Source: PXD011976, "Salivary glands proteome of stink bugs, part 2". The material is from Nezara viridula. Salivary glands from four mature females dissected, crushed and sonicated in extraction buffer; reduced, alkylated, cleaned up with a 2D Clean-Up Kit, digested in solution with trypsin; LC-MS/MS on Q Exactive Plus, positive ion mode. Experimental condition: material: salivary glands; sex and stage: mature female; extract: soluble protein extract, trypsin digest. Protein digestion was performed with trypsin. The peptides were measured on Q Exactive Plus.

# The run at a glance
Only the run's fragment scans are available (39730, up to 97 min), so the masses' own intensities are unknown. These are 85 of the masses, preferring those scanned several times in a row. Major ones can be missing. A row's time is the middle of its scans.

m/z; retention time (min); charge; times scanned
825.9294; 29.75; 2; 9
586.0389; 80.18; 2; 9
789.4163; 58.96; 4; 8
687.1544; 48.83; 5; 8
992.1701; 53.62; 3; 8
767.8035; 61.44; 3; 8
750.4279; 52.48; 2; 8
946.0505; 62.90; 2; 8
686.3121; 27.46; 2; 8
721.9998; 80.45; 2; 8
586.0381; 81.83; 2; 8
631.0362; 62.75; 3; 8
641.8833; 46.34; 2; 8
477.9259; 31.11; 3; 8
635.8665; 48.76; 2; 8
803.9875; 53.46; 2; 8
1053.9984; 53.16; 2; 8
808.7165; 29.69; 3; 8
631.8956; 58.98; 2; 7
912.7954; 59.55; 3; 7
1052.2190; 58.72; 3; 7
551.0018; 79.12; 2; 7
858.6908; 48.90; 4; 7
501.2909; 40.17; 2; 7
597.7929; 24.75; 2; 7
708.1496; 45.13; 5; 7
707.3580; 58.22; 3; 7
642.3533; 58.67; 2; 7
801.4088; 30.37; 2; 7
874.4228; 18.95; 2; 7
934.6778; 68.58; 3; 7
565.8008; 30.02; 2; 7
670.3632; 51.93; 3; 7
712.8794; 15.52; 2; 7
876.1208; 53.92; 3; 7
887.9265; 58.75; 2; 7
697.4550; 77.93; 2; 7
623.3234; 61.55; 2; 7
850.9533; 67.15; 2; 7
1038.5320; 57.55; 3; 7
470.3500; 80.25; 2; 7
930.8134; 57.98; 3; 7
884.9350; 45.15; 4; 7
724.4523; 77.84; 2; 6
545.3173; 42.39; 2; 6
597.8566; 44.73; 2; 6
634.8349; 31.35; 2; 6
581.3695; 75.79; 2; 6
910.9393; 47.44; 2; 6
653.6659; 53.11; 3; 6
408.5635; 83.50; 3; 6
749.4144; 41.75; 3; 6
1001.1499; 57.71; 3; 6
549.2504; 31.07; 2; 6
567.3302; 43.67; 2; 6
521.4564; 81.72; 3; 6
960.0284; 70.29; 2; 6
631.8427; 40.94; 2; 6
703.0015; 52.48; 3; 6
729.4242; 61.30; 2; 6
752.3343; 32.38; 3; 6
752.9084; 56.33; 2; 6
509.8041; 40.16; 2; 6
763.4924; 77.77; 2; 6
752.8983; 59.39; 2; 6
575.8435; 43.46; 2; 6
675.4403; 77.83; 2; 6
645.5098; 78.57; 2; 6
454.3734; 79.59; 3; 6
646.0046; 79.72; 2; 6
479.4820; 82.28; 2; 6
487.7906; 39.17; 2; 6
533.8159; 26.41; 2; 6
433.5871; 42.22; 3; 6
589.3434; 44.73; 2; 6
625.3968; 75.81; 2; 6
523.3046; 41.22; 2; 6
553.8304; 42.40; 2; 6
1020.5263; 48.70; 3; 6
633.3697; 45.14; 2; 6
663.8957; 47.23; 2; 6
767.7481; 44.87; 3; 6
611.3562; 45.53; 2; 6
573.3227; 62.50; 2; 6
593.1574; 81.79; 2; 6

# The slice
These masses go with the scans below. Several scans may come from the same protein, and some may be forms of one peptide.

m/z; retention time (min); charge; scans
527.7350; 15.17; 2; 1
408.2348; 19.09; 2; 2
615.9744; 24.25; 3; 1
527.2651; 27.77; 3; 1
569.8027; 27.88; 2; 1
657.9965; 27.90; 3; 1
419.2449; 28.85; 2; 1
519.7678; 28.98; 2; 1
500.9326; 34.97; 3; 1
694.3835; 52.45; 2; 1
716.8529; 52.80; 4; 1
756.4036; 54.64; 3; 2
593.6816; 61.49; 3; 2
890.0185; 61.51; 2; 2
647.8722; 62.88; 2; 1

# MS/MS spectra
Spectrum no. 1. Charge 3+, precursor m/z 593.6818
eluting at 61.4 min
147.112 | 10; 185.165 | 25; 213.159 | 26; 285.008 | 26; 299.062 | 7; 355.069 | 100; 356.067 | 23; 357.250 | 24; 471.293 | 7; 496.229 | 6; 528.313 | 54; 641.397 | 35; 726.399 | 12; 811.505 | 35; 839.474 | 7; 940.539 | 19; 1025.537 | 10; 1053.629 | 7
Matches:
  VLEPSSILEGLIGNPIK (99%)
What each peak is:
147.112 | 10 "y1"; 185.165 | 25 "a2"; 213.159 | 26 "b2"; 285.008 | 26 "n/a"; 299.062 | 7 "n/a"; 355.069 | 100 "n/a"; 356.067 | 23 "n/a"; 357.250 | 24 "y3"; 471.293 | 7 "y4"; 496.229 | 6 "n/a"; 528.313 | 54 "y5"; 641.397 | 35 "y6"; 726.399 | 12 "b7"; 811.505 | 35 "y8"; 839.474 | 7 "b8"; 940.539 | 19 "y9"; 1025.537 | 10 "b10"; 1053.629 | 7 "y10"

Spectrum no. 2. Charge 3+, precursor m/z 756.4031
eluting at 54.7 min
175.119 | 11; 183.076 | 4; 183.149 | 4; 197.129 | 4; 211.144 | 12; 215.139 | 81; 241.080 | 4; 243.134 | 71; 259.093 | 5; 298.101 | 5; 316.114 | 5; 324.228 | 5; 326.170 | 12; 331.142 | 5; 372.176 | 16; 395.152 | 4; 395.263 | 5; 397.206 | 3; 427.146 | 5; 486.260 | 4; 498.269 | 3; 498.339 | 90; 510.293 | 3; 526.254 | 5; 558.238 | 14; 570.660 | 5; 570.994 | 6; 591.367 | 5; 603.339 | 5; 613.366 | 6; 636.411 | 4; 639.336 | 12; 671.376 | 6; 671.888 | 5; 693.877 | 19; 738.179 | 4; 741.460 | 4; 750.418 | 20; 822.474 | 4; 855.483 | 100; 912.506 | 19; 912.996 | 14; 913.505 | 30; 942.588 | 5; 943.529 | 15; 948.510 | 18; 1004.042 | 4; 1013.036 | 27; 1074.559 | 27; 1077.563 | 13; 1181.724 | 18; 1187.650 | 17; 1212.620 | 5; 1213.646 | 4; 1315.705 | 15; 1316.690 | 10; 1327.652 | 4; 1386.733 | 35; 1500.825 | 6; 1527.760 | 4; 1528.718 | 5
Matches:
  LEEADPLIAQLMSDKDPILR (99%)
What each peak is:
175.119 | 11 "y1"; 183.076 | 4 "n/a"; 183.149 | 4 "PL-CO internal"; 197.129 | 4 "n/a"; 211.144 | 12 "PL internal"; 215.139 | 81 "a2"; 241.080 | 4 "EE-H2O internal"; 243.134 | 71 "b2"; 259.093 | 5 "EE internal"; 298.101 | 5 "EAD-H2O internal"; 316.114 | 5 "EAD internal"; 324.228 | 5 "PLI internal"; 326.170 | 12 "DPL internal"; 331.142 | 5 "n/a"; 372.176 | 16 "b3"; 395.152 | 4 "n/a"; 395.263 | 5 "PLIA internal"; 397.206 | 3 "ADPL internal"; 427.146 | 5 "n/a"; 486.260 | 4 "n/a"; 498.269 | 3 "n/a"; 498.339 | 90 "y4"; 510.293 | 3 "n/a"; 526.254 | 5 "n/a"; 558.238 | 14 "b5"; 570.660 | 5 "n/a"; 570.994 | 6 "n/a"; 591.367 | 5 "n/a"; 603.339 | 5 "n/a"; 613.366 | 6 "y5"; 636.411 | 4 "PLIAQL internal"; 639.336 | 12 "n/a"; 671.376 | 6 "n/a"; 671.888 | 5 "n/a"; 693.877 | 19 "y12²⁺"; 738.179 | 4 "n/a"; 741.460 | 4 "y6"; 750.418 | 20 "y13²⁺"; 822.474 | 4 "n/a"; 855.483 | 100 "y15²⁺"; 912.506 | 19 "n/a"; 912.996 | 14 "y16²⁺"; 913.505 | 30 "y16²⁺ M+1"; 942.588 | 5 "n/a"; 943.529 | 15 "n/a"; 948.510 | 18 "y17²⁺"; 1004.042 | 4 "n/a"; 1013.036 | 27 "y18²⁺"; 1074.559 | 27 "y9"; 1077.563 | 13 "y19²⁺"; 1181.724 | 18 "n/a"; 1187.650 | 17 "y10"; 1212.620 | 5 "n/a"; 1213.646 | 4 "n/a"; 1315.705 | 15 "y11"; 1316.690 | 10 "n/a"; 1327.652 | 4 "n/a"; 1386.733 | 35 "y12"; 1500.825 | 6 "n/a"; 1527.760 | 4 "n/a"; 1528.718 | 5 "n/a"

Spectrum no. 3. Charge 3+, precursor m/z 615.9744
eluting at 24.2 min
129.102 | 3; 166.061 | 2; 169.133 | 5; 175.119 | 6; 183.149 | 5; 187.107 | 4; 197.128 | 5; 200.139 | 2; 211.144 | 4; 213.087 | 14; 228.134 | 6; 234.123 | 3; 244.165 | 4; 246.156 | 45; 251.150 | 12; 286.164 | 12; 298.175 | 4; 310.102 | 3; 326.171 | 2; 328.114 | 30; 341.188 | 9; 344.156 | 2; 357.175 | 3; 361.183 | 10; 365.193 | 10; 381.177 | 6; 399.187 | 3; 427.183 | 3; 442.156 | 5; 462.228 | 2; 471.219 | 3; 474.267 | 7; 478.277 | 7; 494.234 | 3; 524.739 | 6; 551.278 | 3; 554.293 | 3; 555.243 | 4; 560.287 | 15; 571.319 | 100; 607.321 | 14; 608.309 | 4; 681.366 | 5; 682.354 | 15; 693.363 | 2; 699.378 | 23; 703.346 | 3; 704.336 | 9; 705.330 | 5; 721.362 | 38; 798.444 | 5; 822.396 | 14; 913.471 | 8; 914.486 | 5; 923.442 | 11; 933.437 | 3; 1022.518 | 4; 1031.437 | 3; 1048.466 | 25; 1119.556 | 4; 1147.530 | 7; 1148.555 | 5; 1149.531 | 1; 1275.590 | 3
Matches:
  IHNLENPDDVQPIDAR (99%)
What each peak is:
129.102 | 3 "n/a"; 166.061 | 2 "n/a"; 169.133 | 5 "n/a"; 175.119 | 6 "y1"; 183.149 | 5 "PI-CO internal"; 187.107 | 4 "n/a"; 197.128 | 5 "n/a"; 200.139 | 2 "NL-CO internal"; 211.144 | 4 "PI internal"; 213.087 | 14 "PD internal"; 228.134 | 6 "NL internal"; 234.123 | 3 "n/a"; 244.165 | 4 "n/a"; 246.156 | 45 "y2"; 251.150 | 12 "b2"; 286.164 | 12 "y5²⁺"; 298.175 | 4 "n/a"; 310.102 | 3 "n/a"; 326.171 | 2 "PID internal"; 328.114 | 30 "PDD internal"; 341.188 | 9 "y6-H2O²⁺"; 344.156 | 2 "y3-NH3"; 357.175 | 3 "NLE internal"; 361.183 | 10 "y3"; 365.193 | 10 "b3"; 381.177 | 6 "n/a"; 399.187 | 3 "n/a"; 427.183 | 3 "PDDV internal"; 442.156 | 5 "NPDD internal"; 462.228 | 2 "n/a"; 471.219 | 3 "NLEN internal"; 474.267 | 7 "y4"; 478.277 | 7 "b4"; 494.234 | 3 "HNLE internal"; 524.739 | 6 "b9²⁺"; 551.278 | 3 "n/a"; 554.293 | 3 "y5-NH3"; 555.243 | 4 "PDDVQ internal"; 560.287 | 15 "n/a"; 571.319 | 100 "y5"; 607.321 | 14 "b5"; 608.309 | 4 "n/a"; 681.366 | 5 "y6-H2O"; 682.354 | 15 "y6-NH3"; 693.363 | 2 "a6"; 699.378 | 23 "y6"; 703.346 | 3 "b6-H2O"; 704.336 | 9 "b6-NH3"; 705.330 | 5 "n/a"; 721.362 | 38 "b6"; 798.444 | 5 "y7"; 822.396 | 14 "n/a"; 913.471 | 8 "y8"; 914.486 | 5 "n/a"; 923.442 | 11 "n/a"; 933.437 | 3 "b8"; 1022.518 | 4 "n/a"; 1031.437 | 3 "b9-NH3"; 1048.466 | 25 "b9"; 1119.556 | 4 "n/a"; 1147.530 | 7 "b10"; 1148.555 | 5 "n/a"; 1149.531 | 1 "n/a"; 1275.590 | 3 "b11"

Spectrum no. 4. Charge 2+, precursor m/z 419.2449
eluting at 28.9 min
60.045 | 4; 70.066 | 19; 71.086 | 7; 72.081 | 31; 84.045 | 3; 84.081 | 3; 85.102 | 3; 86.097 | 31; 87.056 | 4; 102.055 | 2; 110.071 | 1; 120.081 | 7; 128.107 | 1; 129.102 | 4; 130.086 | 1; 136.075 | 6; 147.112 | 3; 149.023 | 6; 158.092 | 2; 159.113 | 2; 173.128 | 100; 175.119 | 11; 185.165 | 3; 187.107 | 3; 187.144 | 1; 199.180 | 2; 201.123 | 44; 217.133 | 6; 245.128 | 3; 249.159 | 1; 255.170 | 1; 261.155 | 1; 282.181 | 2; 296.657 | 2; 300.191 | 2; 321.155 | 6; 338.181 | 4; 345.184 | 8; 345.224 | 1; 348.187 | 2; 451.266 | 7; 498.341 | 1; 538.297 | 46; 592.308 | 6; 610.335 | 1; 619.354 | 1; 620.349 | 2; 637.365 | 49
Matches:
  SLVSLYR (98%)
What each peak is:
60.045 | 4 "a1"; 70.066 | 19 "n/a"; 71.086 | 7 "n/a"; 72.081 | 31 "imm(V)"; 84.045 | 3 "n/a"; 84.081 | 3 "n/a"; 85.102 | 3 "n/a"; 86.097 | 31 "imm(L/I)"; 87.056 | 4 "n/a"; 102.055 | 2 "n/a"; 110.071 | 1 "n/a"; 120.081 | 7 "n/a"; 128.107 | 1 "n/a"; 129.102 | 4 "n/a"; 130.086 | 1 "n/a"; 136.075 | 6 "imm(Y)"; 147.112 | 3 "n/a"; 149.023 | 6 "n/a"; 158.092 | 2 "y1-NH3"; 159.113 | 2 "VS-CO internal"; 173.128 | 100 "a2"; 175.119 | 11 "y1"; 185.165 | 3 "n/a"; 187.107 | 3 "VS internal"; 187.144 | 1 "n/a"; 199.180 | 2 "n/a"; 201.123 | 44 "b2"; 217.133 | 6 "n/a"; 245.128 | 3 "n/a"; 249.159 | 1 "n/a"; 255.170 | 1 "n/a"; 261.155 | 1 "n/a"; 282.181 | 2 "b3-H2O"; 296.657 | 2 "n/a"; 300.191 | 2 "b3"; 321.155 | 6 "y2-NH3"; 338.181 | 4 "y2"; 345.184 | 8 "n/a"; 345.224 | 1 "n/a"; 348.187 | 2 "n/a"; 451.266 | 7 "y3"; 498.341 | 1 "n/a"; 538.297 | 46 "y4"; 592.308 | 6 "n/a"; 610.335 | 1 "n/a"; 619.354 | 1 "y5-H2O"; 620.349 | 2 "n/a"; 637.365 | 49 "y5"

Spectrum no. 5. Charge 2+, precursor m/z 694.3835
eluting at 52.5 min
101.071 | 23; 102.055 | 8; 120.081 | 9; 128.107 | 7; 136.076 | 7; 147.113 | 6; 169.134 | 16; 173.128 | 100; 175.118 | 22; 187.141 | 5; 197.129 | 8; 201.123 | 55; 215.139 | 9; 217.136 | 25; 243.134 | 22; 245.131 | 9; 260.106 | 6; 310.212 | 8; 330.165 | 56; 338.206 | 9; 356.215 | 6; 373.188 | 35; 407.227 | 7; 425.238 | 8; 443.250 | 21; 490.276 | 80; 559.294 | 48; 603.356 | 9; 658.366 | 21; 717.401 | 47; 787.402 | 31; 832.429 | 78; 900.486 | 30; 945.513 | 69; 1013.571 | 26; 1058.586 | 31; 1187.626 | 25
Matches:
  SIELLDNLPAFR (99%)
What each peak is:
101.071 | 23 "n/a"; 102.055 | 8 "imm(E)"; 120.081 | 9 "imm(F)"; 128.107 | 7 "n/a"; 136.076 | 7 "n/a"; 147.113 | 6 "n/a"; 169.134 | 16 "n/a"; 173.128 | 100 "a2"; 175.118 | 22 "y1"; 187.141 | 5 "n/a"; 197.129 | 8 "n/a"; 201.123 | 55 "b2"; 215.139 | 9 "IE-CO internal"; 217.136 | 25 "n/a"; 243.134 | 22 "IE internal"; 245.131 | 9 "n/a"; 260.106 | 6 "n/a"; 310.212 | 8 "n/a"; 330.165 | 56 "b3"; 338.206 | 9 "IEL-H2O internal"; 356.215 | 6 "IEL internal"; 373.188 | 35 "n/a"; 407.227 | 7 "n/a"; 425.238 | 8 "b4-H2O"; 443.250 | 21 "b4"; 490.276 | 80 "y4"; 559.294 | 48 "n/a"; 603.356 | 9 "y5"; 658.366 | 21 "n/a"; 717.401 | 47 "y6"; 787.402 | 31 "n/a"; 832.429 | 78 "y7"; 900.486 | 30 "n/a"; 945.513 | 69 "y8"; 1013.571 | 26 "n/a"; 1058.586 | 31 "y9"; 1187.626 | 25 "y10"
Likely interfering peptide: IMQLLEVPWTR/2 at m/z 693.38, with 245.131 (b2) | 373.188 (b3) | 559.294 (y4) | 658.366 (y5) | 900.486 (y7) | 1013.571 (y8)

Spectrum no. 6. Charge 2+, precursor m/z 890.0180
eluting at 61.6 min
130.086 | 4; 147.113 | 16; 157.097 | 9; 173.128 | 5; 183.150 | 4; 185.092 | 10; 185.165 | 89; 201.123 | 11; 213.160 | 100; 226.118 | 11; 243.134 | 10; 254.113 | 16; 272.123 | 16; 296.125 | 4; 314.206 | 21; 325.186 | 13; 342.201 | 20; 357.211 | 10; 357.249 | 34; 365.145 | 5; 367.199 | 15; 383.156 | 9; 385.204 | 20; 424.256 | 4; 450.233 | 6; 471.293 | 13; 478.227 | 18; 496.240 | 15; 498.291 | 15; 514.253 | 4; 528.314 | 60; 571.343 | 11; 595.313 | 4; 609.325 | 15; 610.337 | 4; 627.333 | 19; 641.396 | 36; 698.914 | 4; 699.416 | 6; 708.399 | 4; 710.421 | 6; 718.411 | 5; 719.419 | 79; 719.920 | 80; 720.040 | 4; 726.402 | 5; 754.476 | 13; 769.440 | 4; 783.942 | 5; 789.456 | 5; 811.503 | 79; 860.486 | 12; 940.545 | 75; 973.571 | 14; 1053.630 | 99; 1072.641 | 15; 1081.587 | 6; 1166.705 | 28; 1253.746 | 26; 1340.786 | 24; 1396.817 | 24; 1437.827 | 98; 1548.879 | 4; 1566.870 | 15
The same neutral mass as scan 1, in a different charge state and at about the same time. The peaks in common include scan 1's y1, y3, y4, y5, y6, y8, y9 and y10.
Matches:
  VLEPSSILEGLIGNPIK (99%)
What each peak is:
130.086 | 4 "y1-NH3"; 147.113 | 16 "y1"; 157.097 | 9 "PS-CO internal"; 173.128 | 5 "SI-CO internal"; 183.150 | 4 "n/a"; 185.092 | 10 "PS internal"; 185.165 | 89 "a2"; 201.123 | 11 "SI internal"; 213.160 | 100 "b2"; 226.118 | 11 "n/a"; 243.134 | 10 "LE internal"; 254.113 | 16 "PSS-H2O internal"; 272.123 | 16 "PSS internal"; 296.125 | 4 "n/a"; 314.206 | 21 "a3"; 325.186 | 13 "NPI internal"; 342.201 | 20 "b3"; 357.211 | 10 "n/a"; 357.249 | 34 "y3"; 365.145 | 5 "n/a"; 367.199 | 15 "n/a"; 383.156 | 9 "n/a"; 385.204 | 20 "PSSI internal"; 424.256 | 4 "n/a"; 450.233 | 6 "n/a"; 471.293 | 13 "y4"; 478.227 | 18 "n/a"; 496.240 | 15 "n/a"; 498.291 | 15 "PSSIL internal"; 514.253 | 4 "n/a"; 528.314 | 60 "y5"; 571.343 | 11 "n/a"; 595.313 | 4 "b6-H2O"; 609.325 | 15 "n/a"; 610.337 | 4 "n/a"; 627.333 | 19 "PSSILE internal"; 641.396 | 36 "y6"; 698.914 | 4 "n/a"; 699.416 | 6 "n/a"; 708.399 | 4 "b7-H2O"; 710.421 | 6 "n/a"; 718.411 | 5 "n/a"; 719.419 | 79 "y14²⁺"; 719.920 | 80 "y14²⁺ M+1"; 720.040 | 4 "n/a"; 726.402 | 5 "b7"; 754.476 | 13 "y7"; 769.440 | 4 "n/a"; 783.942 | 5 "y15²⁺"; 789.456 | 5 "n/a"; 811.503 | 79 "y8"; 860.486 | 12 "n/a"; 940.545 | 75 "y9"; 973.571 | 14 "n/a"; 1053.630 | 99 "y10"; 1072.641 | 15 "n/a"; 1081.587 | 6 "n/a"; 1166.705 | 28 "y11"; 1253.746 | 26 "y12"; 1340.786 | 24 "y13"; 1396.817 | 24 "n/a"; 1437.827 | 98 "y14"; 1548.879 | 4 "n/a"; 1566.870 | 15 "y15"

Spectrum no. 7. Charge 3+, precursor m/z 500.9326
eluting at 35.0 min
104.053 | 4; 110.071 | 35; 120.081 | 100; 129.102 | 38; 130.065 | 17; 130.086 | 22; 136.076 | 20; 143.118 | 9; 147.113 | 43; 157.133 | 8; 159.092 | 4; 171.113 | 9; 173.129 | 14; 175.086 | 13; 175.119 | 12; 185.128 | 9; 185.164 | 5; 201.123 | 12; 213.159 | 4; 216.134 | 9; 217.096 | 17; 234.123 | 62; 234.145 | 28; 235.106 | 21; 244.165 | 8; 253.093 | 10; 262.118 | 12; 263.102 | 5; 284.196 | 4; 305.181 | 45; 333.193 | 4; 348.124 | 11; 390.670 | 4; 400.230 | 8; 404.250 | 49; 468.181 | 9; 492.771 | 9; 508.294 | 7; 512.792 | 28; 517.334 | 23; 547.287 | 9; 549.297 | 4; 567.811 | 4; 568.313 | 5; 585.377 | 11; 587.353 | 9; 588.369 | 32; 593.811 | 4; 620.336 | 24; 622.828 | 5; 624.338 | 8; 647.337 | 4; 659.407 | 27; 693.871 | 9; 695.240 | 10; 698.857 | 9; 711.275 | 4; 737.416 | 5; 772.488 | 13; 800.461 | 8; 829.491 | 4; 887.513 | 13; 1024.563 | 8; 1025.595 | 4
Matches:
  NFSQHDLAALVASK (99%)
What each peak is:
104.053 | 4 "n/a"; 110.071 | 35 "imm(H)"; 120.081 | 100 "imm(F)"; 129.102 | 38 "y1-H2O"; 130.065 | 17 "n/a"; 130.086 | 22 "y1-NH3"; 136.076 | 20 "n/a"; 143.118 | 9 "VA-CO internal"; 147.113 | 43 "y1"; 157.133 | 8 "LA-CO internal"; 159.092 | 4 "n/a"; 171.113 | 9 "VA internal"; 173.129 | 14 "n/a"; 175.086 | 13 "n/a"; 175.119 | 12 "n/a"; 185.128 | 9 "LA internal"; 185.164 | 5 "LV-CO internal"; 201.123 | 12 "n/a"; 213.159 | 4 "LV internal"; 216.134 | 9 "y2-H2O"; 217.096 | 17 "FS-H2O internal"; 234.123 | 62 "a2"; 234.145 | 28 "y2"; 235.106 | 21 "FS internal"; 244.165 | 8 "n/a"; 253.093 | 10 "HD internal"; 262.118 | 12 "b2"; 263.102 | 5 "n/a"; 284.196 | 4 "ALV internal"; 305.181 | 45 "y3"; 333.193 | 4 "n/a"; 348.124 | 11 "n/a"; 390.670 | 4 "n/a"; 400.230 | 8 "n/a"; 404.250 | 49 "y4"; 468.181 | 9 "SQHD internal"; 492.771 | 9 "n/a"; 508.294 | 7 "n/a"; 512.792 | 28 "y10²⁺"; 517.334 | 23 "y5"; 547.287 | 9 "n/a"; 549.297 | 4 "n/a"; 567.811 | 4 "y11-H2O²⁺"; 568.313 | 5 "y11-NH3²⁺"; 585.377 | 11 "n/a"; 587.353 | 9 "n/a"; 588.369 | 32 "y6"; 593.811 | 4 "n/a"; 620.336 | 24 "y12²⁺"; 622.828 | 5 "n/a"; 624.338 | 8 "n/a"; 647.337 | 4 "n/a"; 659.407 | 27 "y7"; 693.871 | 9 "y13²⁺"; 695.240 | 10 "n/a"; 698.857 | 9 "n/a"; 711.275 | 4 "b6-H2O"; 737.416 | 5 "n/a"; 772.488 | 13 "y8"; 800.461 | 8 "n/a"; 829.491 | 4 "n/a"; 887.513 | 13 "y9"; 1024.563 | 8 "n/a"; 1025.595 | 4 "n/a"

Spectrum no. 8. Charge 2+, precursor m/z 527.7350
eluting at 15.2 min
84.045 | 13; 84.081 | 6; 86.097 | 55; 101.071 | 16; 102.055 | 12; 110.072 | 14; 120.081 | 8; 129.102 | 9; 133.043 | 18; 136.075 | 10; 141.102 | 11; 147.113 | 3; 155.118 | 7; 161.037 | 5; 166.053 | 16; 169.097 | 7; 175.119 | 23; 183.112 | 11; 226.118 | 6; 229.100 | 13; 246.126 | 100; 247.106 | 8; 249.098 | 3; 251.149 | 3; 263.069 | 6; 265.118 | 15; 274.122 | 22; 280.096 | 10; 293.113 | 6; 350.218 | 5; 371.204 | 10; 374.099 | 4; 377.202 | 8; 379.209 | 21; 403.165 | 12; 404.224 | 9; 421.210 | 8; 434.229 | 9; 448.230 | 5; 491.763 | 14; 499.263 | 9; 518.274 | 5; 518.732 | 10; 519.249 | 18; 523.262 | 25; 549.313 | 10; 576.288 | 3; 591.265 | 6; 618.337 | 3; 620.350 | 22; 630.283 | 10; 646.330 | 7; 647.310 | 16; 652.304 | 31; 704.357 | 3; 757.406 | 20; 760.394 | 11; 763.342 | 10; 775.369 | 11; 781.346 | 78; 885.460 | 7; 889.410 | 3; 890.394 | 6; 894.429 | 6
Matches:
  C[Carbamidomethyl]LEEGQYR (99%)
What each peak is:
84.045 | 13 "imm(E-H2O)"; 84.081 | 6 "n/a"; 86.097 | 55 "imm(L/I)"; 101.071 | 16 "imm(Q)"; 102.055 | 12 "imm(E)"; 110.072 | 14 "n/a"; 120.081 | 8 "n/a"; 129.102 | 9 "n/a"; 133.043 | 18 "a1"; 136.075 | 10 "imm(Y)"; 141.102 | 11 "n/a"; 147.113 | 3 "n/a"; 155.118 | 7 "n/a"; 161.037 | 5 "n/a"; 166.053 | 16 "n/a"; 169.097 | 7 "n/a"; 175.119 | 23 "y1"; 183.112 | 11 "n/a"; 226.118 | 6 "n/a"; 229.100 | 13 "n/a"; 246.126 | 100 "a2"; 247.106 | 8 "n/a"; 249.098 | 3 "n/a"; 251.149 | 3 "n/a"; 263.069 | 6 "n/a"; 265.118 | 15 "n/a"; 274.122 | 22 "b2"; 280.096 | 10 "n/a"; 293.113 | 6 "n/a"; 350.218 | 5 "n/a"; 371.204 | 10 "n/a"; 374.099 | 4 "n/a"; 377.202 | 8 "n/a"; 379.209 | 21 "n/a"; 403.165 | 12 "b3"; 404.224 | 9 "n/a"; 421.210 | 8 "n/a"; 434.229 | 9 "n/a"; 448.230 | 5 "y3-H2O"; 491.763 | 14 "n/a"; 499.263 | 9 "n/a"; 518.274 | 5 "n/a"; 518.732 | 10 "parent-H2O²⁺"; 519.249 | 18 "n/a"; 523.262 | 25 "y4"; 549.313 | 10 "n/a"; 576.288 | 3 "n/a"; 591.265 | 6 "n/a"; 618.337 | 3 "n/a"; 620.350 | 22 "n/a"; 630.283 | 10 "n/a"; 646.330 | 7 "n/a"; 647.310 | 16 "n/a"; 652.304 | 31 "y5"; 704.357 | 3 "n/a"; 757.406 | 20 "n/a"; 760.394 | 11 "n/a"; 763.342 | 10 "y6-H2O"; 775.369 | 11 "n/a"; 781.346 | 78 "y6"; 885.460 | 7 "n/a"; 889.410 | 3 "n/a"; 890.394 | 6 "n/a"; 894.429 | 6 "y7"
Likely interfering peptide: APQHAAVGFR/2 at m/z 527.28, with 169.097 (b2) | 379.209 (y3) | 549.313 (y5) | 576.288 (b6) | 620.350 (y6) | 757.406 (y7)

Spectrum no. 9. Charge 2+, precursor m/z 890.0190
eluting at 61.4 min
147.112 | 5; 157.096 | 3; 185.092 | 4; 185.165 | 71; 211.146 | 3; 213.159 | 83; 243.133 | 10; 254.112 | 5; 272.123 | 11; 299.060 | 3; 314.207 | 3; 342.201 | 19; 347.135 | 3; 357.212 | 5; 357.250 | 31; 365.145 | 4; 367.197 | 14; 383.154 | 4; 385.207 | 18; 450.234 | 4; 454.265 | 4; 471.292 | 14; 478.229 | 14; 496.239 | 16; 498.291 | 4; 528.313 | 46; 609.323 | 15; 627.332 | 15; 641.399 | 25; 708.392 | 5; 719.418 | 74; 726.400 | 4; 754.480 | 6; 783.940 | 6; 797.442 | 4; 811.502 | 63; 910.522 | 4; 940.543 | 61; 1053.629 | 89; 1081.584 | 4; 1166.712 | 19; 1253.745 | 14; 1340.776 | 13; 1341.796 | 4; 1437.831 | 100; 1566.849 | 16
Same neutral mass as scan 1, at another charge and at about the same time. The peaks in common include that scan's y1, y3, y4, y5, y6, y8, y9 and y10.
Matches:
  VLEPSSILEGLIGNPIK (99%)
What each peak is:
147.112 | 5 "y1"; 157.096 | 3 "PS-CO internal"; 185.092 | 4 "PS internal"; 185.165 | 71 "a2"; 211.146 | 3 "PI internal"; 213.159 | 83 "b2"; 243.133 | 10 "LE internal"; 254.112 | 5 "PSS-H2O internal"; 272.123 | 11 "PSS internal"; 299.060 | 3 "n/a"; 314.207 | 3 "a3"; 342.201 | 19 "b3"; 347.135 | 3 "n/a"; 357.212 | 5 "n/a"; 357.250 | 31 "y3"; 365.145 | 4 "n/a"; 367.197 | 14 "n/a"; 383.154 | 4 "n/a"; 385.207 | 18 "PSSI internal"; 450.234 | 4 "n/a"; 454.265 | 4 "y4-NH3"; 471.292 | 14 "y4"; 478.229 | 14 "n/a"; 496.239 | 16 "n/a"; 498.291 | 4 "PSSIL internal"; 528.313 | 46 "y5"; 609.323 | 15 "n/a"; 627.332 | 15 "PSSILE internal"; 641.399 | 25 "y6"; 708.392 | 5 "b7-H2O"; 719.418 | 74 "y14²⁺"; 726.400 | 4 "b7"; 754.480 | 6 "y7"; 783.940 | 6 "y15²⁺"; 797.442 | 4 "n/a"; 811.502 | 63 "y8"; 910.522 | 4 "n/a"; 940.543 | 61 "y9"; 1053.629 | 89 "y10"; 1081.584 | 4 "n/a"; 1166.712 | 19 "y11"; 1253.745 | 14 "y12"; 1340.776 | 13 "y13"; 1341.796 | 4 "n/a"; 1437.831 | 100 "y14"; 1566.849 | 16 "n/a"

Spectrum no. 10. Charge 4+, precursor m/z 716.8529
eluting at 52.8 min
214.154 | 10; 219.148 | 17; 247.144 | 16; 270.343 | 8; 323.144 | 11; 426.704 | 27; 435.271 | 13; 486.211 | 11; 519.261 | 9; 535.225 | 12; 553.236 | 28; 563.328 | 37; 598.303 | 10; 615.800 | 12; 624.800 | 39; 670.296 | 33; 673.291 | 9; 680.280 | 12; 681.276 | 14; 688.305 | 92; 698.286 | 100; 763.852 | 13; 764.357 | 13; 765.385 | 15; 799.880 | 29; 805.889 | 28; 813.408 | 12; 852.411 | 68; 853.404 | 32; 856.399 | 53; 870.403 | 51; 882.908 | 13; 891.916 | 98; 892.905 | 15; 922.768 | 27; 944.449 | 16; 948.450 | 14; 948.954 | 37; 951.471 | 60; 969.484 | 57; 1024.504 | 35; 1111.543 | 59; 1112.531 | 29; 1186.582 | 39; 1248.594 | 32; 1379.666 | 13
Matches:
  VSIC[Carbamidomethyl]HTATVIANAFMHSGTTSDQFLR (90%)
What each peak is:
214.154 | 10 "n/a"; 219.148 | 17 "n/a"; 247.144 | 16 "n/a"; 270.343 | 8 "n/a"; 323.144 | 11 "n/a"; 426.704 | 27 "b8-H2O²⁺"; 435.271 | 13 "y3"; 486.211 | 11 "n/a"; 519.261 | 9 "n/a"; 535.225 | 12 "n/a"; 553.236 | 28 "n/a"; 563.328 | 37 "y4"; 598.303 | 10 "n/a"; 615.800 | 12 "y11-H2O²⁺"; 624.800 | 39 "y11²⁺"; 670.296 | 33 "n/a"; 673.291 | 9 "n/a"; 680.280 | 12 "n/a"; 681.276 | 14 "n/a"; 688.305 | 92 "n/a"; 698.286 | 100 "n/a"; 763.852 | 13 "y13²⁺"; 764.357 | 13 "y13²⁺ M+1"; 765.385 | 15 "y6"; 799.880 | 29 "b15-H2O²⁺"; 805.889 | 28 "n/a"; 813.408 | 12 "n/a"; 852.411 | 68 "b8-H2O"; 853.404 | 32 "n/a"; 856.399 | 53 "y15²⁺"; 870.403 | 51 "b8"; 882.908 | 13 "y16-H2O²⁺"; 891.916 | 98 "y16²⁺"; 892.905 | 15 "n/a"; 922.768 | 27 "n/a"; 944.449 | 16 "n/a"; 948.450 | 14 "y17²⁺"; 948.954 | 37 "n/a"; 951.471 | 60 "b9-H2O"; 969.484 | 57 "b9"; 1024.504 | 35 "y9"; 1111.543 | 59 "y10"; 1112.531 | 29 "n/a"; 1186.582 | 39 "n/a"; 1248.594 | 32 "y11"; 1379.666 | 13 "n/a"

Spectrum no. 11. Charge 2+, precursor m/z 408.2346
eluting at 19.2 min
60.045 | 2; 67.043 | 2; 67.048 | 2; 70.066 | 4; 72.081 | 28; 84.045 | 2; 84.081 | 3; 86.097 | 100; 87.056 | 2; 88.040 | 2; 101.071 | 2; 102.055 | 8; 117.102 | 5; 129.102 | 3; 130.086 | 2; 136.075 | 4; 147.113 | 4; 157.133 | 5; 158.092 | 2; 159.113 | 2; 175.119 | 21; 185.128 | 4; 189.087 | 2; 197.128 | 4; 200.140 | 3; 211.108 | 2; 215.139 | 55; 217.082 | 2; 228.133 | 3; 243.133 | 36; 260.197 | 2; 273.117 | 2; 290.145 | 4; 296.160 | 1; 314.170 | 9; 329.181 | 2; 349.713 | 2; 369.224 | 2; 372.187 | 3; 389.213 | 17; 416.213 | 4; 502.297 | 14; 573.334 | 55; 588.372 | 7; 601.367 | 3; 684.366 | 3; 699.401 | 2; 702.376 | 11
Matches:
  LEAIVDR (99%)
What each peak is:
60.045 | 2 "n/a"; 67.043 | 2 "n/a"; 67.048 | 2 "n/a"; 70.066 | 4 "n/a"; 72.081 | 28 "imm(V)"; 84.045 | 2 "imm(E-H2O)"; 84.081 | 3 "n/a"; 86.097 | 100 "imm(L/I)"; 87.056 | 2 "n/a"; 88.040 | 2 "imm(D)"; 101.071 | 2 "n/a"; 102.055 | 8 "imm(E)"; 117.102 | 5 "n/a"; 129.102 | 3 "n/a"; 130.086 | 2 "n/a"; 136.075 | 4 "n/a"; 147.113 | 4 "n/a"; 157.133 | 5 "AI-CO internal"; 158.092 | 2 "y1-NH3"; 159.113 | 2 "n/a"; 175.119 | 21 "y1"; 185.128 | 4 "AI internal"; 189.087 | 2 "n/a"; 197.128 | 4 "n/a"; 200.140 | 3 "n/a"; 211.108 | 2 "n/a"; 215.139 | 55 "a2"; 217.082 | 2 "n/a"; 228.133 | 3 "n/a"; 243.133 | 36 "b2"; 260.197 | 2 "n/a"; 273.117 | 2 "y2-NH3"; 290.145 | 4 "y2"; 296.160 | 1 "b3-H2O"; 314.170 | 9 "b3"; 329.181 | 2 "n/a"; 349.713 | 2 "n/a"; 369.224 | 2 "n/a"; 372.187 | 3 "y3-NH3"; 389.213 | 17 "y3"; 416.213 | 4 "n/a"; 502.297 | 14 "y4"; 573.334 | 55 "y5"; 588.372 | 7 "n/a"; 601.367 | 3 "n/a"; 684.366 | 3 "y6-H2O"; 699.401 | 2 "n/a"; 702.376 | 11 "y6"

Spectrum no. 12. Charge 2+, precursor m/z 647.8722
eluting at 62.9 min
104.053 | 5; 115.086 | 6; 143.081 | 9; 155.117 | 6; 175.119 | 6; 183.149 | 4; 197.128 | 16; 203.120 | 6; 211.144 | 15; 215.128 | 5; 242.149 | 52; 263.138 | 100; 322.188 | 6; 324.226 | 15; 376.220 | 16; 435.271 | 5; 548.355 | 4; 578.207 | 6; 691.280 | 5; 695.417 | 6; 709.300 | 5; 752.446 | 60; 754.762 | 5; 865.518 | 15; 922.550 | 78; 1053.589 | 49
Matches:
  AAVMGLGFLLFR (99%)
What each peak is:
104.053 | 5 "imm(M)"; 115.086 | 6 "a2"; 143.081 | 9 "b2"; 155.117 | 6 "n/a"; 175.119 | 6 "y1"; 183.149 | 4 "n/a"; 197.128 | 16 "n/a"; 203.120 | 6 "n/a"; 211.144 | 15 "n/a"; 215.128 | 5 "n/a"; 242.149 | 52 "b3"; 263.138 | 100 "n/a"; 322.188 | 6 "y2"; 324.226 | 15 "n/a"; 376.220 | 16 "n/a"; 435.271 | 5 "y3"; 548.355 | 4 "y4"; 578.207 | 6 "n/a"; 691.280 | 5 "n/a"; 695.417 | 6 "y5"; 709.300 | 5 "n/a"; 752.446 | 60 "y6"; 754.762 | 5 "n/a"; 865.518 | 15 "n/a"; 922.550 | 78 "y8"; 1053.589 | 49 "y9"

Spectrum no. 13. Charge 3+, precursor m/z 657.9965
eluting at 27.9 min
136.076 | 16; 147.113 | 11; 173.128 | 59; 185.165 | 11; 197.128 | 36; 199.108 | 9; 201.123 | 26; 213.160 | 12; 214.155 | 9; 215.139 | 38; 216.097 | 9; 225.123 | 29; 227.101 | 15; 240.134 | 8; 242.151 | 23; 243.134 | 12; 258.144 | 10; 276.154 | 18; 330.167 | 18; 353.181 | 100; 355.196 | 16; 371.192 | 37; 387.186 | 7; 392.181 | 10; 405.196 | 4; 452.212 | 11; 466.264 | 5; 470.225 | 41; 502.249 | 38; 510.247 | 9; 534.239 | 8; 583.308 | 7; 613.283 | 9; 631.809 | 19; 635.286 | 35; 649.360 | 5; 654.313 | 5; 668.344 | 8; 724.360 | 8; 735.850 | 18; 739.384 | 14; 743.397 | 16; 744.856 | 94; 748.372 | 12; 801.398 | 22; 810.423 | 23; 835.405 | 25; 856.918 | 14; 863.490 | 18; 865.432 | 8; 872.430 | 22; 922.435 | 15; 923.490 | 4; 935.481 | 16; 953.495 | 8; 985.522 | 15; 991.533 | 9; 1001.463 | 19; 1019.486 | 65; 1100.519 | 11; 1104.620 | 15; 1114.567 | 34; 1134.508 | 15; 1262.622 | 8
Matches:
  ELQLPEKDPSSLTEEEK (99%)
What each peak is:
136.076 | 16 "n/a"; 147.113 | 11 "y1"; 173.128 | 59 "SL-CO internal"; 185.165 | 11 "n/a"; 197.128 | 36 "n/a"; 199.108 | 9 "PE-CO internal"; 201.123 | 26 "SL internal"; 213.160 | 12 "n/a"; 214.155 | 9 "LQ-CO internal"; 215.139 | 38 "a2"; 216.097 | 9 "n/a"; 225.123 | 29 "b2-H2O"; 227.101 | 15 "PE internal"; 240.134 | 8 "n/a"; 242.151 | 23 "LQ internal"; 243.134 | 12 "b2"; 258.144 | 10 "y2-H2O"; 276.154 | 18 "y2"; 330.167 | 18 "n/a"; 353.181 | 100 "b3-H2O"; 355.196 | 16 "PEK internal"; 371.192 | 37 "b3"; 387.186 | 7 "y3-H2O"; 392.181 | 10 "n/a"; 405.196 | 4 "y3"; 452.212 | 11 "n/a"; 466.264 | 5 "b4-H2O"; 470.225 | 41 "PEKD internal"; 502.249 | 38 "n/a"; 510.247 | 9 "y9²⁺"; 534.239 | 8 "y4"; 583.308 | 7 "n/a"; 613.283 | 9 "n/a"; 631.809 | 19 "y11²⁺"; 635.286 | 35 "y5"; 649.360 | 5 "n/a"; 654.313 | 5 "PEKDPS internal"; 668.344 | 8 "n/a"; 724.360 | 8 "n/a"; 735.850 | 18 "y13-H2O²⁺"; 739.384 | 14 "n/a"; 743.397 | 16 "n/a"; 744.856 | 94 "y13²⁺"; 748.372 | 12 "y6"; 801.398 | 22 "y14²⁺"; 810.423 | 23 "n/a"; 835.405 | 25 "y7"; 856.918 | 14 "y15-NH3²⁺"; 863.490 | 18 "n/a"; 865.432 | 8 "y15²⁺"; 872.430 | 22 "n/a"; 922.435 | 15 "y8"; 923.490 | 4 "n/a"; 935.481 | 16 "b8-H2O"; 953.495 | 8 "b8"; 985.522 | 15 "n/a"; 991.533 | 9 "n/a"; 1001.463 | 19 "n/a"; 1019.486 | 65 "y9"; 1100.519 | 11 "n/a"; 1104.620 | 15 "n/a"; 1114.567 | 34 "n/a"; 1134.508 | 15 "y10"; 1262.622 | 8 "y11"

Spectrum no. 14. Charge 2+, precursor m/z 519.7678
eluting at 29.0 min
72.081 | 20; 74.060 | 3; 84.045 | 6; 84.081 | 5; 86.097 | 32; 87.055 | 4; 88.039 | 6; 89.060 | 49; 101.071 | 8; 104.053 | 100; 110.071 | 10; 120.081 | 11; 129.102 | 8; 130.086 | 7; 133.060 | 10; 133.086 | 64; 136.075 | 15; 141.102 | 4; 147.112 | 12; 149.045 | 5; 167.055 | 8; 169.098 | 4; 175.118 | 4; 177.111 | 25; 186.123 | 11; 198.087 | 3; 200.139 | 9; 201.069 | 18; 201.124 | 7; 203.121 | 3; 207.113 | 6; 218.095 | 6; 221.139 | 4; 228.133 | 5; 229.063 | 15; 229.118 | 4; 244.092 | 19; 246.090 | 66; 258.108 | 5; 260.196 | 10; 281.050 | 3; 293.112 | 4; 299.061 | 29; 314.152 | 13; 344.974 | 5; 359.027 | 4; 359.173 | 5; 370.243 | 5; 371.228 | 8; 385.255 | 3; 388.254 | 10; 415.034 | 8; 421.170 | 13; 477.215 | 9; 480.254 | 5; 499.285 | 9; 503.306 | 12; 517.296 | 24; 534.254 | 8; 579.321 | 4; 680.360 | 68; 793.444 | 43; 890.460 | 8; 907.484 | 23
Matches:
  MNIYEQLK (99%)
What each peak is:
72.081 | 20 "n/a"; 74.060 | 3 "n/a"; 84.045 | 6 "imm(E-H2O)"; 84.081 | 5 "imm(K-NH3)"; 86.097 | 32 "imm(L/I)"; 87.055 | 4 "imm(N)"; 88.039 | 6 "n/a"; 89.060 | 49 "n/a"; 101.071 | 8 "imm(Q)"; 104.053 | 100 "imm(M)"; 110.071 | 10 "n/a"; 120.081 | 11 "n/a"; 129.102 | 8 "y1-H2O"; 130.086 | 7 "y1-NH3"; 133.060 | 10 "n/a"; 133.086 | 64 "n/a"; 136.075 | 15 "imm(Y)"; 141.102 | 4 "n/a"; 147.112 | 12 "y1"; 149.045 | 5 "n/a"; 167.055 | 8 "n/a"; 169.098 | 4 "n/a"; 175.118 | 4 "n/a"; 177.111 | 25 "n/a"; 186.123 | 11 "n/a"; 198.087 | 3 "n/a"; 200.139 | 9 "NI-CO internal"; 201.069 | 18 "n/a"; 201.124 | 7 "n/a"; 203.121 | 3 "n/a"; 207.113 | 6 "n/a"; 218.095 | 6 "a2"; 221.139 | 4 "n/a"; 228.133 | 5 "NI internal"; 229.063 | 15 "b2-NH3"; 229.118 | 4 "n/a"; 244.092 | 19 "n/a"; 246.090 | 66 "b2"; 258.108 | 5 "EQ internal"; 260.196 | 10 "y2"; 281.050 | 3 "n/a"; 293.112 | 4 "YE internal"; 299.061 | 29 "n/a"; 314.152 | 13 "n/a"; 344.974 | 5 "n/a"; 359.027 | 4 "n/a"; 359.173 | 5 "b3"; 370.243 | 5 "y3-H2O"; 371.228 | 8 "y3-NH3"; 385.255 | 3 "n/a"; 388.254 | 10 "y3"; 415.034 | 8 "n/a"; 421.170 | 13 "YEQ internal"; 477.215 | 9 "n/a"; 480.254 | 5 "n/a"; 499.285 | 9 "y4-H2O"; 503.306 | 12 "n/a"; 517.296 | 24 "y4"; 534.254 | 8 "IYEQ internal"; 579.321 | 4 "n/a"; 680.360 | 68 "y5"; 793.444 | 43 "y6"; 890.460 | 8 "y7-NH3"; 907.484 | 23 "y7"

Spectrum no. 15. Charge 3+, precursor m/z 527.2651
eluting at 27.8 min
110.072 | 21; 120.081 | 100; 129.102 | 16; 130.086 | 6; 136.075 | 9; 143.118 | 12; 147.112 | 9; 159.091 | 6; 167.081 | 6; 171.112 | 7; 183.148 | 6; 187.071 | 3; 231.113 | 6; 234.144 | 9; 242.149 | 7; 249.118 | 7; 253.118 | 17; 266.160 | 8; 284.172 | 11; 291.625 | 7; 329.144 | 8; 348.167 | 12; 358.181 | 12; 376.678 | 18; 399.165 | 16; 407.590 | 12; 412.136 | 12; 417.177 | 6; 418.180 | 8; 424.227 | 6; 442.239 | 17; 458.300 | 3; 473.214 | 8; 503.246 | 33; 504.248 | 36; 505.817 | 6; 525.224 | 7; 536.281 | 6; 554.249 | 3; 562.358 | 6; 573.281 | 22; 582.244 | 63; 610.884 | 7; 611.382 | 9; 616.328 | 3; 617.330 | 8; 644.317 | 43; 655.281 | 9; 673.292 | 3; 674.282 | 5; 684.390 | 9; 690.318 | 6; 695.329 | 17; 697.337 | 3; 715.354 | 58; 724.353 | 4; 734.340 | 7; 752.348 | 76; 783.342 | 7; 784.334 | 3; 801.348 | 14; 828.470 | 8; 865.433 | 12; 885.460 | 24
Matches:
  HGGC[Carbamidomethyl]LGLGLAAMGTHK (99%)
What each peak is:
110.072 | 21 "imm(H)"; 120.081 | 100 "n/a"; 129.102 | 16 "y1-H2O"; 130.086 | 6 "y1-NH3"; 136.075 | 9 "n/a"; 143.118 | 12 "LG-CO internal"; 147.112 | 9 "y1"; 159.091 | 6 "n/a"; 167.081 | 6 "n/a"; 171.112 | 7 "LG internal"; 183.148 | 6 "n/a"; 187.071 | 3 "n/a"; 231.113 | 6 "n/a"; 234.144 | 9 "n/a"; 242.149 | 7 "GLA internal"; 249.118 | 7 "n/a"; 253.118 | 17 "n/a"; 266.160 | 8 "y2-H2O"; 284.172 | 11 "y2"; 291.625 | 7 "b6²⁺"; 329.144 | 8 "n/a"; 348.167 | 12 "b7²⁺"; 358.181 | 12 "y7²⁺"; 376.678 | 18 "b8²⁺"; 399.165 | 16 "n/a"; 407.590 | 12 "n/a"; 412.136 | 12 "b4"; 417.177 | 6 "n/a"; 418.180 | 8 "n/a"; 424.227 | 6 "y4-H2O"; 442.239 | 17 "y4"; 458.300 | 3 "n/a"; 473.214 | 8 "n/a"; 503.246 | 33 "n/a"; 504.248 | 36 "n/a"; 505.817 | 6 "n/a"; 525.224 | 7 "b5"; 536.281 | 6 "n/a"; 554.249 | 3 "a6"; 562.358 | 6 "n/a"; 573.281 | 22 "y5"; 582.244 | 63 "b6"; 610.884 | 7 "n/a"; 611.382 | 9 "n/a"; 616.328 | 3 "n/a"; 617.330 | 8 "n/a"; 644.317 | 43 "y6"; 655.281 | 9 "n/a"; 673.292 | 3 "n/a"; 674.282 | 5 "n/a"; 684.390 | 9 "n/a"; 690.318 | 6 "n/a"; 695.329 | 17 "b7"; 697.337 | 3 "y7-H2O"; 715.354 | 58 "y7"; 724.353 | 4 "a8"; 734.340 | 7 "b8-H2O"; 752.348 | 76 "b8"; 783.342 | 7 "n/a"; 784.334 | 3 "n/a"; 801.348 | 14 "n/a"; 828.470 | 8 "n/a"; 865.433 | 12 "b9"; 885.460 | 24 "y9"

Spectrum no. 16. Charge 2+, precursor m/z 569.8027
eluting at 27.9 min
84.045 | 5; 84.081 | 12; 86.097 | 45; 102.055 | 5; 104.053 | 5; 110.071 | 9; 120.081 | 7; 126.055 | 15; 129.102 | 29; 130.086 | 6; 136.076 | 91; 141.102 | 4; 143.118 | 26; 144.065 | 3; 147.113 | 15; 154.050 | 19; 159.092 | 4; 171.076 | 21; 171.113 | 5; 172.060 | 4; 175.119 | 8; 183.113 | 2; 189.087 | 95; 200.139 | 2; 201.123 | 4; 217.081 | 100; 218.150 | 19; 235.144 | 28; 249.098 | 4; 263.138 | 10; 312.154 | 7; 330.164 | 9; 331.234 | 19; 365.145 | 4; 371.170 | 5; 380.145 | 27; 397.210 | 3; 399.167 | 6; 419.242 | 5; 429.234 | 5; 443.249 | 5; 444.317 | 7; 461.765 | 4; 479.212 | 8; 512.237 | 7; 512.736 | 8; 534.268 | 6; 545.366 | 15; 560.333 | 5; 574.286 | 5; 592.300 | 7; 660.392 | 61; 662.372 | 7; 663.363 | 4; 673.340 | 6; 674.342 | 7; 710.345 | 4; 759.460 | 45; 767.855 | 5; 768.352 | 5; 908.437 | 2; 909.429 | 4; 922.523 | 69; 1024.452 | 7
Matches:
  SEYVDTIIAK (99%)
What each peak is:
84.045 | 5 "imm(E-H2O)"; 84.081 | 12 "imm(K-NH3)"; 86.097 | 45 "imm(L/I)"; 102.055 | 5 "imm(E)"; 104.053 | 5 "n/a"; 110.071 | 9 "n/a"; 120.081 | 7 "n/a"; 126.055 | 15 "n/a"; 129.102 | 29 "y1-H2O"; 130.086 | 6 "y1-NH3"; 136.076 | 91 "imm(Y)"; 141.102 | 4 "n/a"; 143.118 | 26 "n/a"; 144.065 | 3 "n/a"; 147.113 | 15 "y1"; 154.050 | 19 "n/a"; 159.092 | 4 "n/a"; 171.076 | 21 "n/a"; 171.113 | 5 "n/a"; 172.060 | 4 "n/a"; 175.119 | 8 "n/a"; 183.113 | 2 "n/a"; 189.087 | 95 "a2"; 200.139 | 2 "y2-H2O"; 201.123 | 4 "y2-NH3"; 217.081 | 100 "b2"; 218.150 | 19 "y2"; 235.144 | 28 "YV-CO internal"; 249.098 | 4 "n/a"; 263.138 | 10 "YV internal"; 312.154 | 7 "DTI-H2O internal"; 330.164 | 9 "DTI internal"; 331.234 | 19 "y3"; 365.145 | 4 "n/a"; 371.170 | 5 "n/a"; 380.145 | 27 "b3"; 397.210 | 3 "n/a"; 399.167 | 6 "n/a"; 419.242 | 5 "n/a"; 429.234 | 5 "VDTI internal"; 443.249 | 5 "DTII internal"; 444.317 | 7 "y4"; 461.765 | 4 "y8²⁺"; 479.212 | 8 "b4"; 512.237 | 7 "n/a"; 512.736 | 8 "n/a"; 534.268 | 6 "n/a"; 545.366 | 15 "y5"; 560.333 | 5 "n/a"; 574.286 | 5 "n/a"; 592.300 | 7 "n/a"; 660.392 | 61 "y6"; 662.372 | 7 "n/a"; 663.363 | 4 "n/a"; 673.340 | 6 "n/a"; 674.342 | 7 "n/a"; 710.345 | 4 "n/a"; 759.460 | 45 "y7"; 767.855 | 5 "n/a"; 768.352 | 5 "n/a"; 908.437 | 2 "n/a"; 909.429 | 4 "n/a"; 922.523 | 69 "y8"; 1024.452 | 7 "n/a"

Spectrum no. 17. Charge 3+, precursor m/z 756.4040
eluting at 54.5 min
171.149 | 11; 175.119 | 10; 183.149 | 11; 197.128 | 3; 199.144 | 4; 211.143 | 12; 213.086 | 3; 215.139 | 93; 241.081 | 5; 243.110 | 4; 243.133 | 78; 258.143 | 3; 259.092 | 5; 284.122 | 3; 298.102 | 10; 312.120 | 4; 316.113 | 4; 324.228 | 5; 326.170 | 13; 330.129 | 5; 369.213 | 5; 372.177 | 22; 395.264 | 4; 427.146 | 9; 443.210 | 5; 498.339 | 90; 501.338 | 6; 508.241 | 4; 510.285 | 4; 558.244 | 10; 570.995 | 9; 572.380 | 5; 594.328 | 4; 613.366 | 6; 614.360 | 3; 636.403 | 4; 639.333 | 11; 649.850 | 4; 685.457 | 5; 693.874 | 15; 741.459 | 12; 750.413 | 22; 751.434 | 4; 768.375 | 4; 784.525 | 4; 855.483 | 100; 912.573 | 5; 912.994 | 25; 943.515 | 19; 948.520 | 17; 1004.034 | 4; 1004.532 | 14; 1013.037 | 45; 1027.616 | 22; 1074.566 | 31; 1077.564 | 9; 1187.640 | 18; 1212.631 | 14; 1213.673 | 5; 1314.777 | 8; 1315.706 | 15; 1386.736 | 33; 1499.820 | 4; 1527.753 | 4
The same precursor as scan 2 and at about the same time. Shared peaks include scan 2's y12, y12²⁺, y13²⁺, y15²⁺, y16²⁺, y17²⁺, y18²⁺ and y19²⁺.
Matches:
  LEEADPLIAQLMSDKDPILR (99%)
What each peak is:
171.149 | 11 "n/a"; 175.119 | 10 "y1"; 183.149 | 11 "PL-CO internal"; 197.128 | 3 "n/a"; 199.144 | 4 "n/a"; 211.143 | 12 "PL internal"; 213.086 | 3 "DP internal"; 215.139 | 93 "a2"; 241.081 | 5 "EE-H2O internal"; 243.110 | 4 "n/a"; 243.133 | 78 "b2"; 258.143 | 3 "n/a"; 259.092 | 5 "EE internal"; 284.122 | 3 "ADP internal"; 298.102 | 10 "EAD-H2O internal"; 312.120 | 4 "EEA-H2O internal"; 316.113 | 4 "EAD internal"; 324.228 | 5 "PLI internal"; 326.170 | 13 "DPL internal"; 330.129 | 5 "EEA internal"; 369.213 | 5 "n/a"; 372.177 | 22 "b3"; 395.264 | 4 "PLIA internal"; 427.146 | 9 "n/a"; 443.210 | 5 "b4"; 498.339 | 90 "y4"; 501.338 | 6 "n/a"; 508.241 | 4 "n/a"; 510.285 | 4 "n/a"; 558.244 | 10 "b5"; 570.995 | 9 "n/a"; 572.380 | 5 "n/a"; 594.328 | 4 "y10²⁺"; 613.366 | 6 "y5"; 614.360 | 3 "n/a"; 636.403 | 4 "PLIAQL internal"; 639.333 | 11 "n/a"; 649.850 | 4 "y11-NH3²⁺"; 685.457 | 5 "n/a"; 693.874 | 15 "y12²⁺"; 741.459 | 12 "y6"; 750.413 | 22 "y13²⁺"; 751.434 | 4 "n/a"; 768.375 | 4 "b7"; 784.525 | 4 "n/a"; 855.483 | 100 "y15²⁺"; 912.573 | 5 "n/a"; 912.994 | 25 "y16²⁺"; 943.515 | 19 "y8"; 948.520 | 17 "y17²⁺"; 1004.034 | 4 "y18-H2O²⁺"; 1004.532 | 14 "y18-NH3²⁺"; 1013.037 | 45 "y18²⁺"; 1027.616 | 22 "n/a"; 1074.566 | 31 "y9"; 1077.564 | 9 "y19²⁺"; 1187.640 | 18 "y10"; 1212.631 | 14 "n/a"; 1213.673 | 5 "n/a"; 1314.777 | 8 "n/a"; 1315.706 | 15 "y11"; 1386.736 | 33 "y12"; 1499.820 | 4 "y13"; 1527.753 | 4 "n/a"

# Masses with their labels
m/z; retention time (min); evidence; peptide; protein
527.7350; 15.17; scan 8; C[Carbamidomethyl]LEEGQYR; 26S proteasome non-ATPase regulatory subunit 1/RPN2 N-terminal domain-containing protein (A0A9P0HBE1)
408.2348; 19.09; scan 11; LEAIVDR; 26S proteasome non-ATPase regulatory subunit 1/RPN2 N-terminal domain-containing protein (A0A9P0HBE1)
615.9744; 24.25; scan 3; IHNLENPDDVQPIDAR; 26S proteasome non-ATPase regulatory subunit 1/RPN2 N-terminal domain-containing protein (A0A9P0HBE1)
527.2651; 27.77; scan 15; HGGC[Carbamidomethyl]LGLGLAAMGTHK; 26S proteasome non-ATPase regulatory subunit 1/RPN2 N-terminal domain-containing protein (A0A9P0HBE1)
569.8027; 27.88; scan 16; SEYVDTIIAK; 26S proteasome non-ATPase regulatory subunit 1/RPN2 N-terminal domain-containing protein (A0A9P0HBE1)
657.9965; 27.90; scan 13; ELQLPEKDPSSLTEEEK; 26S proteasome non-ATPase regulatory subunit 1/RPN2 N-terminal domain-containing protein (A0A9P0HBE1)
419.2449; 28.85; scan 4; SLVSLYR; 26S proteasome non-ATPase regulatory subunit 1/RPN2 N-terminal domain-containing protein (A0A9P0HBE1)
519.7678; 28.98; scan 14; MNIYEQLK; 26S proteasome non-ATPase regulatory subunit 1/RPN2 N-terminal domain-containing protein (A0A9P0HBE1)
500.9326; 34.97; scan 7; NFSQHDLAALVASK; 26S proteasome non-ATPase regulatory subunit 1/RPN2 N-terminal domain-containing protein (A0A9P0HBE1)
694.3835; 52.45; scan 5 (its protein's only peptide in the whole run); SIELLDNLPAFR; Mevalonate kinase (A0A9P0MS59) (rests on one peptide)
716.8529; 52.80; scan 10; VSIC[Carbamidomethyl]HTATVIANAFMHSGTTSDQFLR; 26S proteasome non-ATPase regulatory subunit 1/RPN2 N-terminal domain-containing protein (A0A9P0HBE1)
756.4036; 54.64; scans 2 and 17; LEEADPLIAQLMSDKDPILR; 26S proteasome non-ATPase regulatory subunit 1/RPN2 N-terminal domain-containing protein (A0A9P0HBE1)
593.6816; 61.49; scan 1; VLEPSSILEGLIGNPIK; 26S proteasome non-ATPase regulatory subunit 1/RPN2 N-terminal domain-containing protein (A0A9P0HBE1)
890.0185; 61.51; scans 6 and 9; VLEPSSILEGLIGNPIK; 26S proteasome non-ATPase regulatory subunit 1/RPN2 N-terminal domain-containing protein (A0A9P0HBE1)
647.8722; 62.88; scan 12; AAVMGLGFLLFR; 26S proteasome non-ATPase regulatory subunit 1/RPN2 N-terminal domain-containing protein (A0A9P0HBE1)

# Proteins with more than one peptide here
- Scans 1, 2, 3, 4, 6, 7, 8, 9, 10, 11, 12, 13, 14, 15, 16 and 17: 13 peptides of 26S proteasome non-ATPase regulatory subunit 1/RPN2 N-terminal domain-containing protein (NEZAVI_LOCUS8452, A0A9P0HBE1). These scans cover residues 33-46, 74-83, 93-115, 120-127, 179-185, 263-296, 342-367, 455-478, 540-559 and 597-608 of its 608 residues.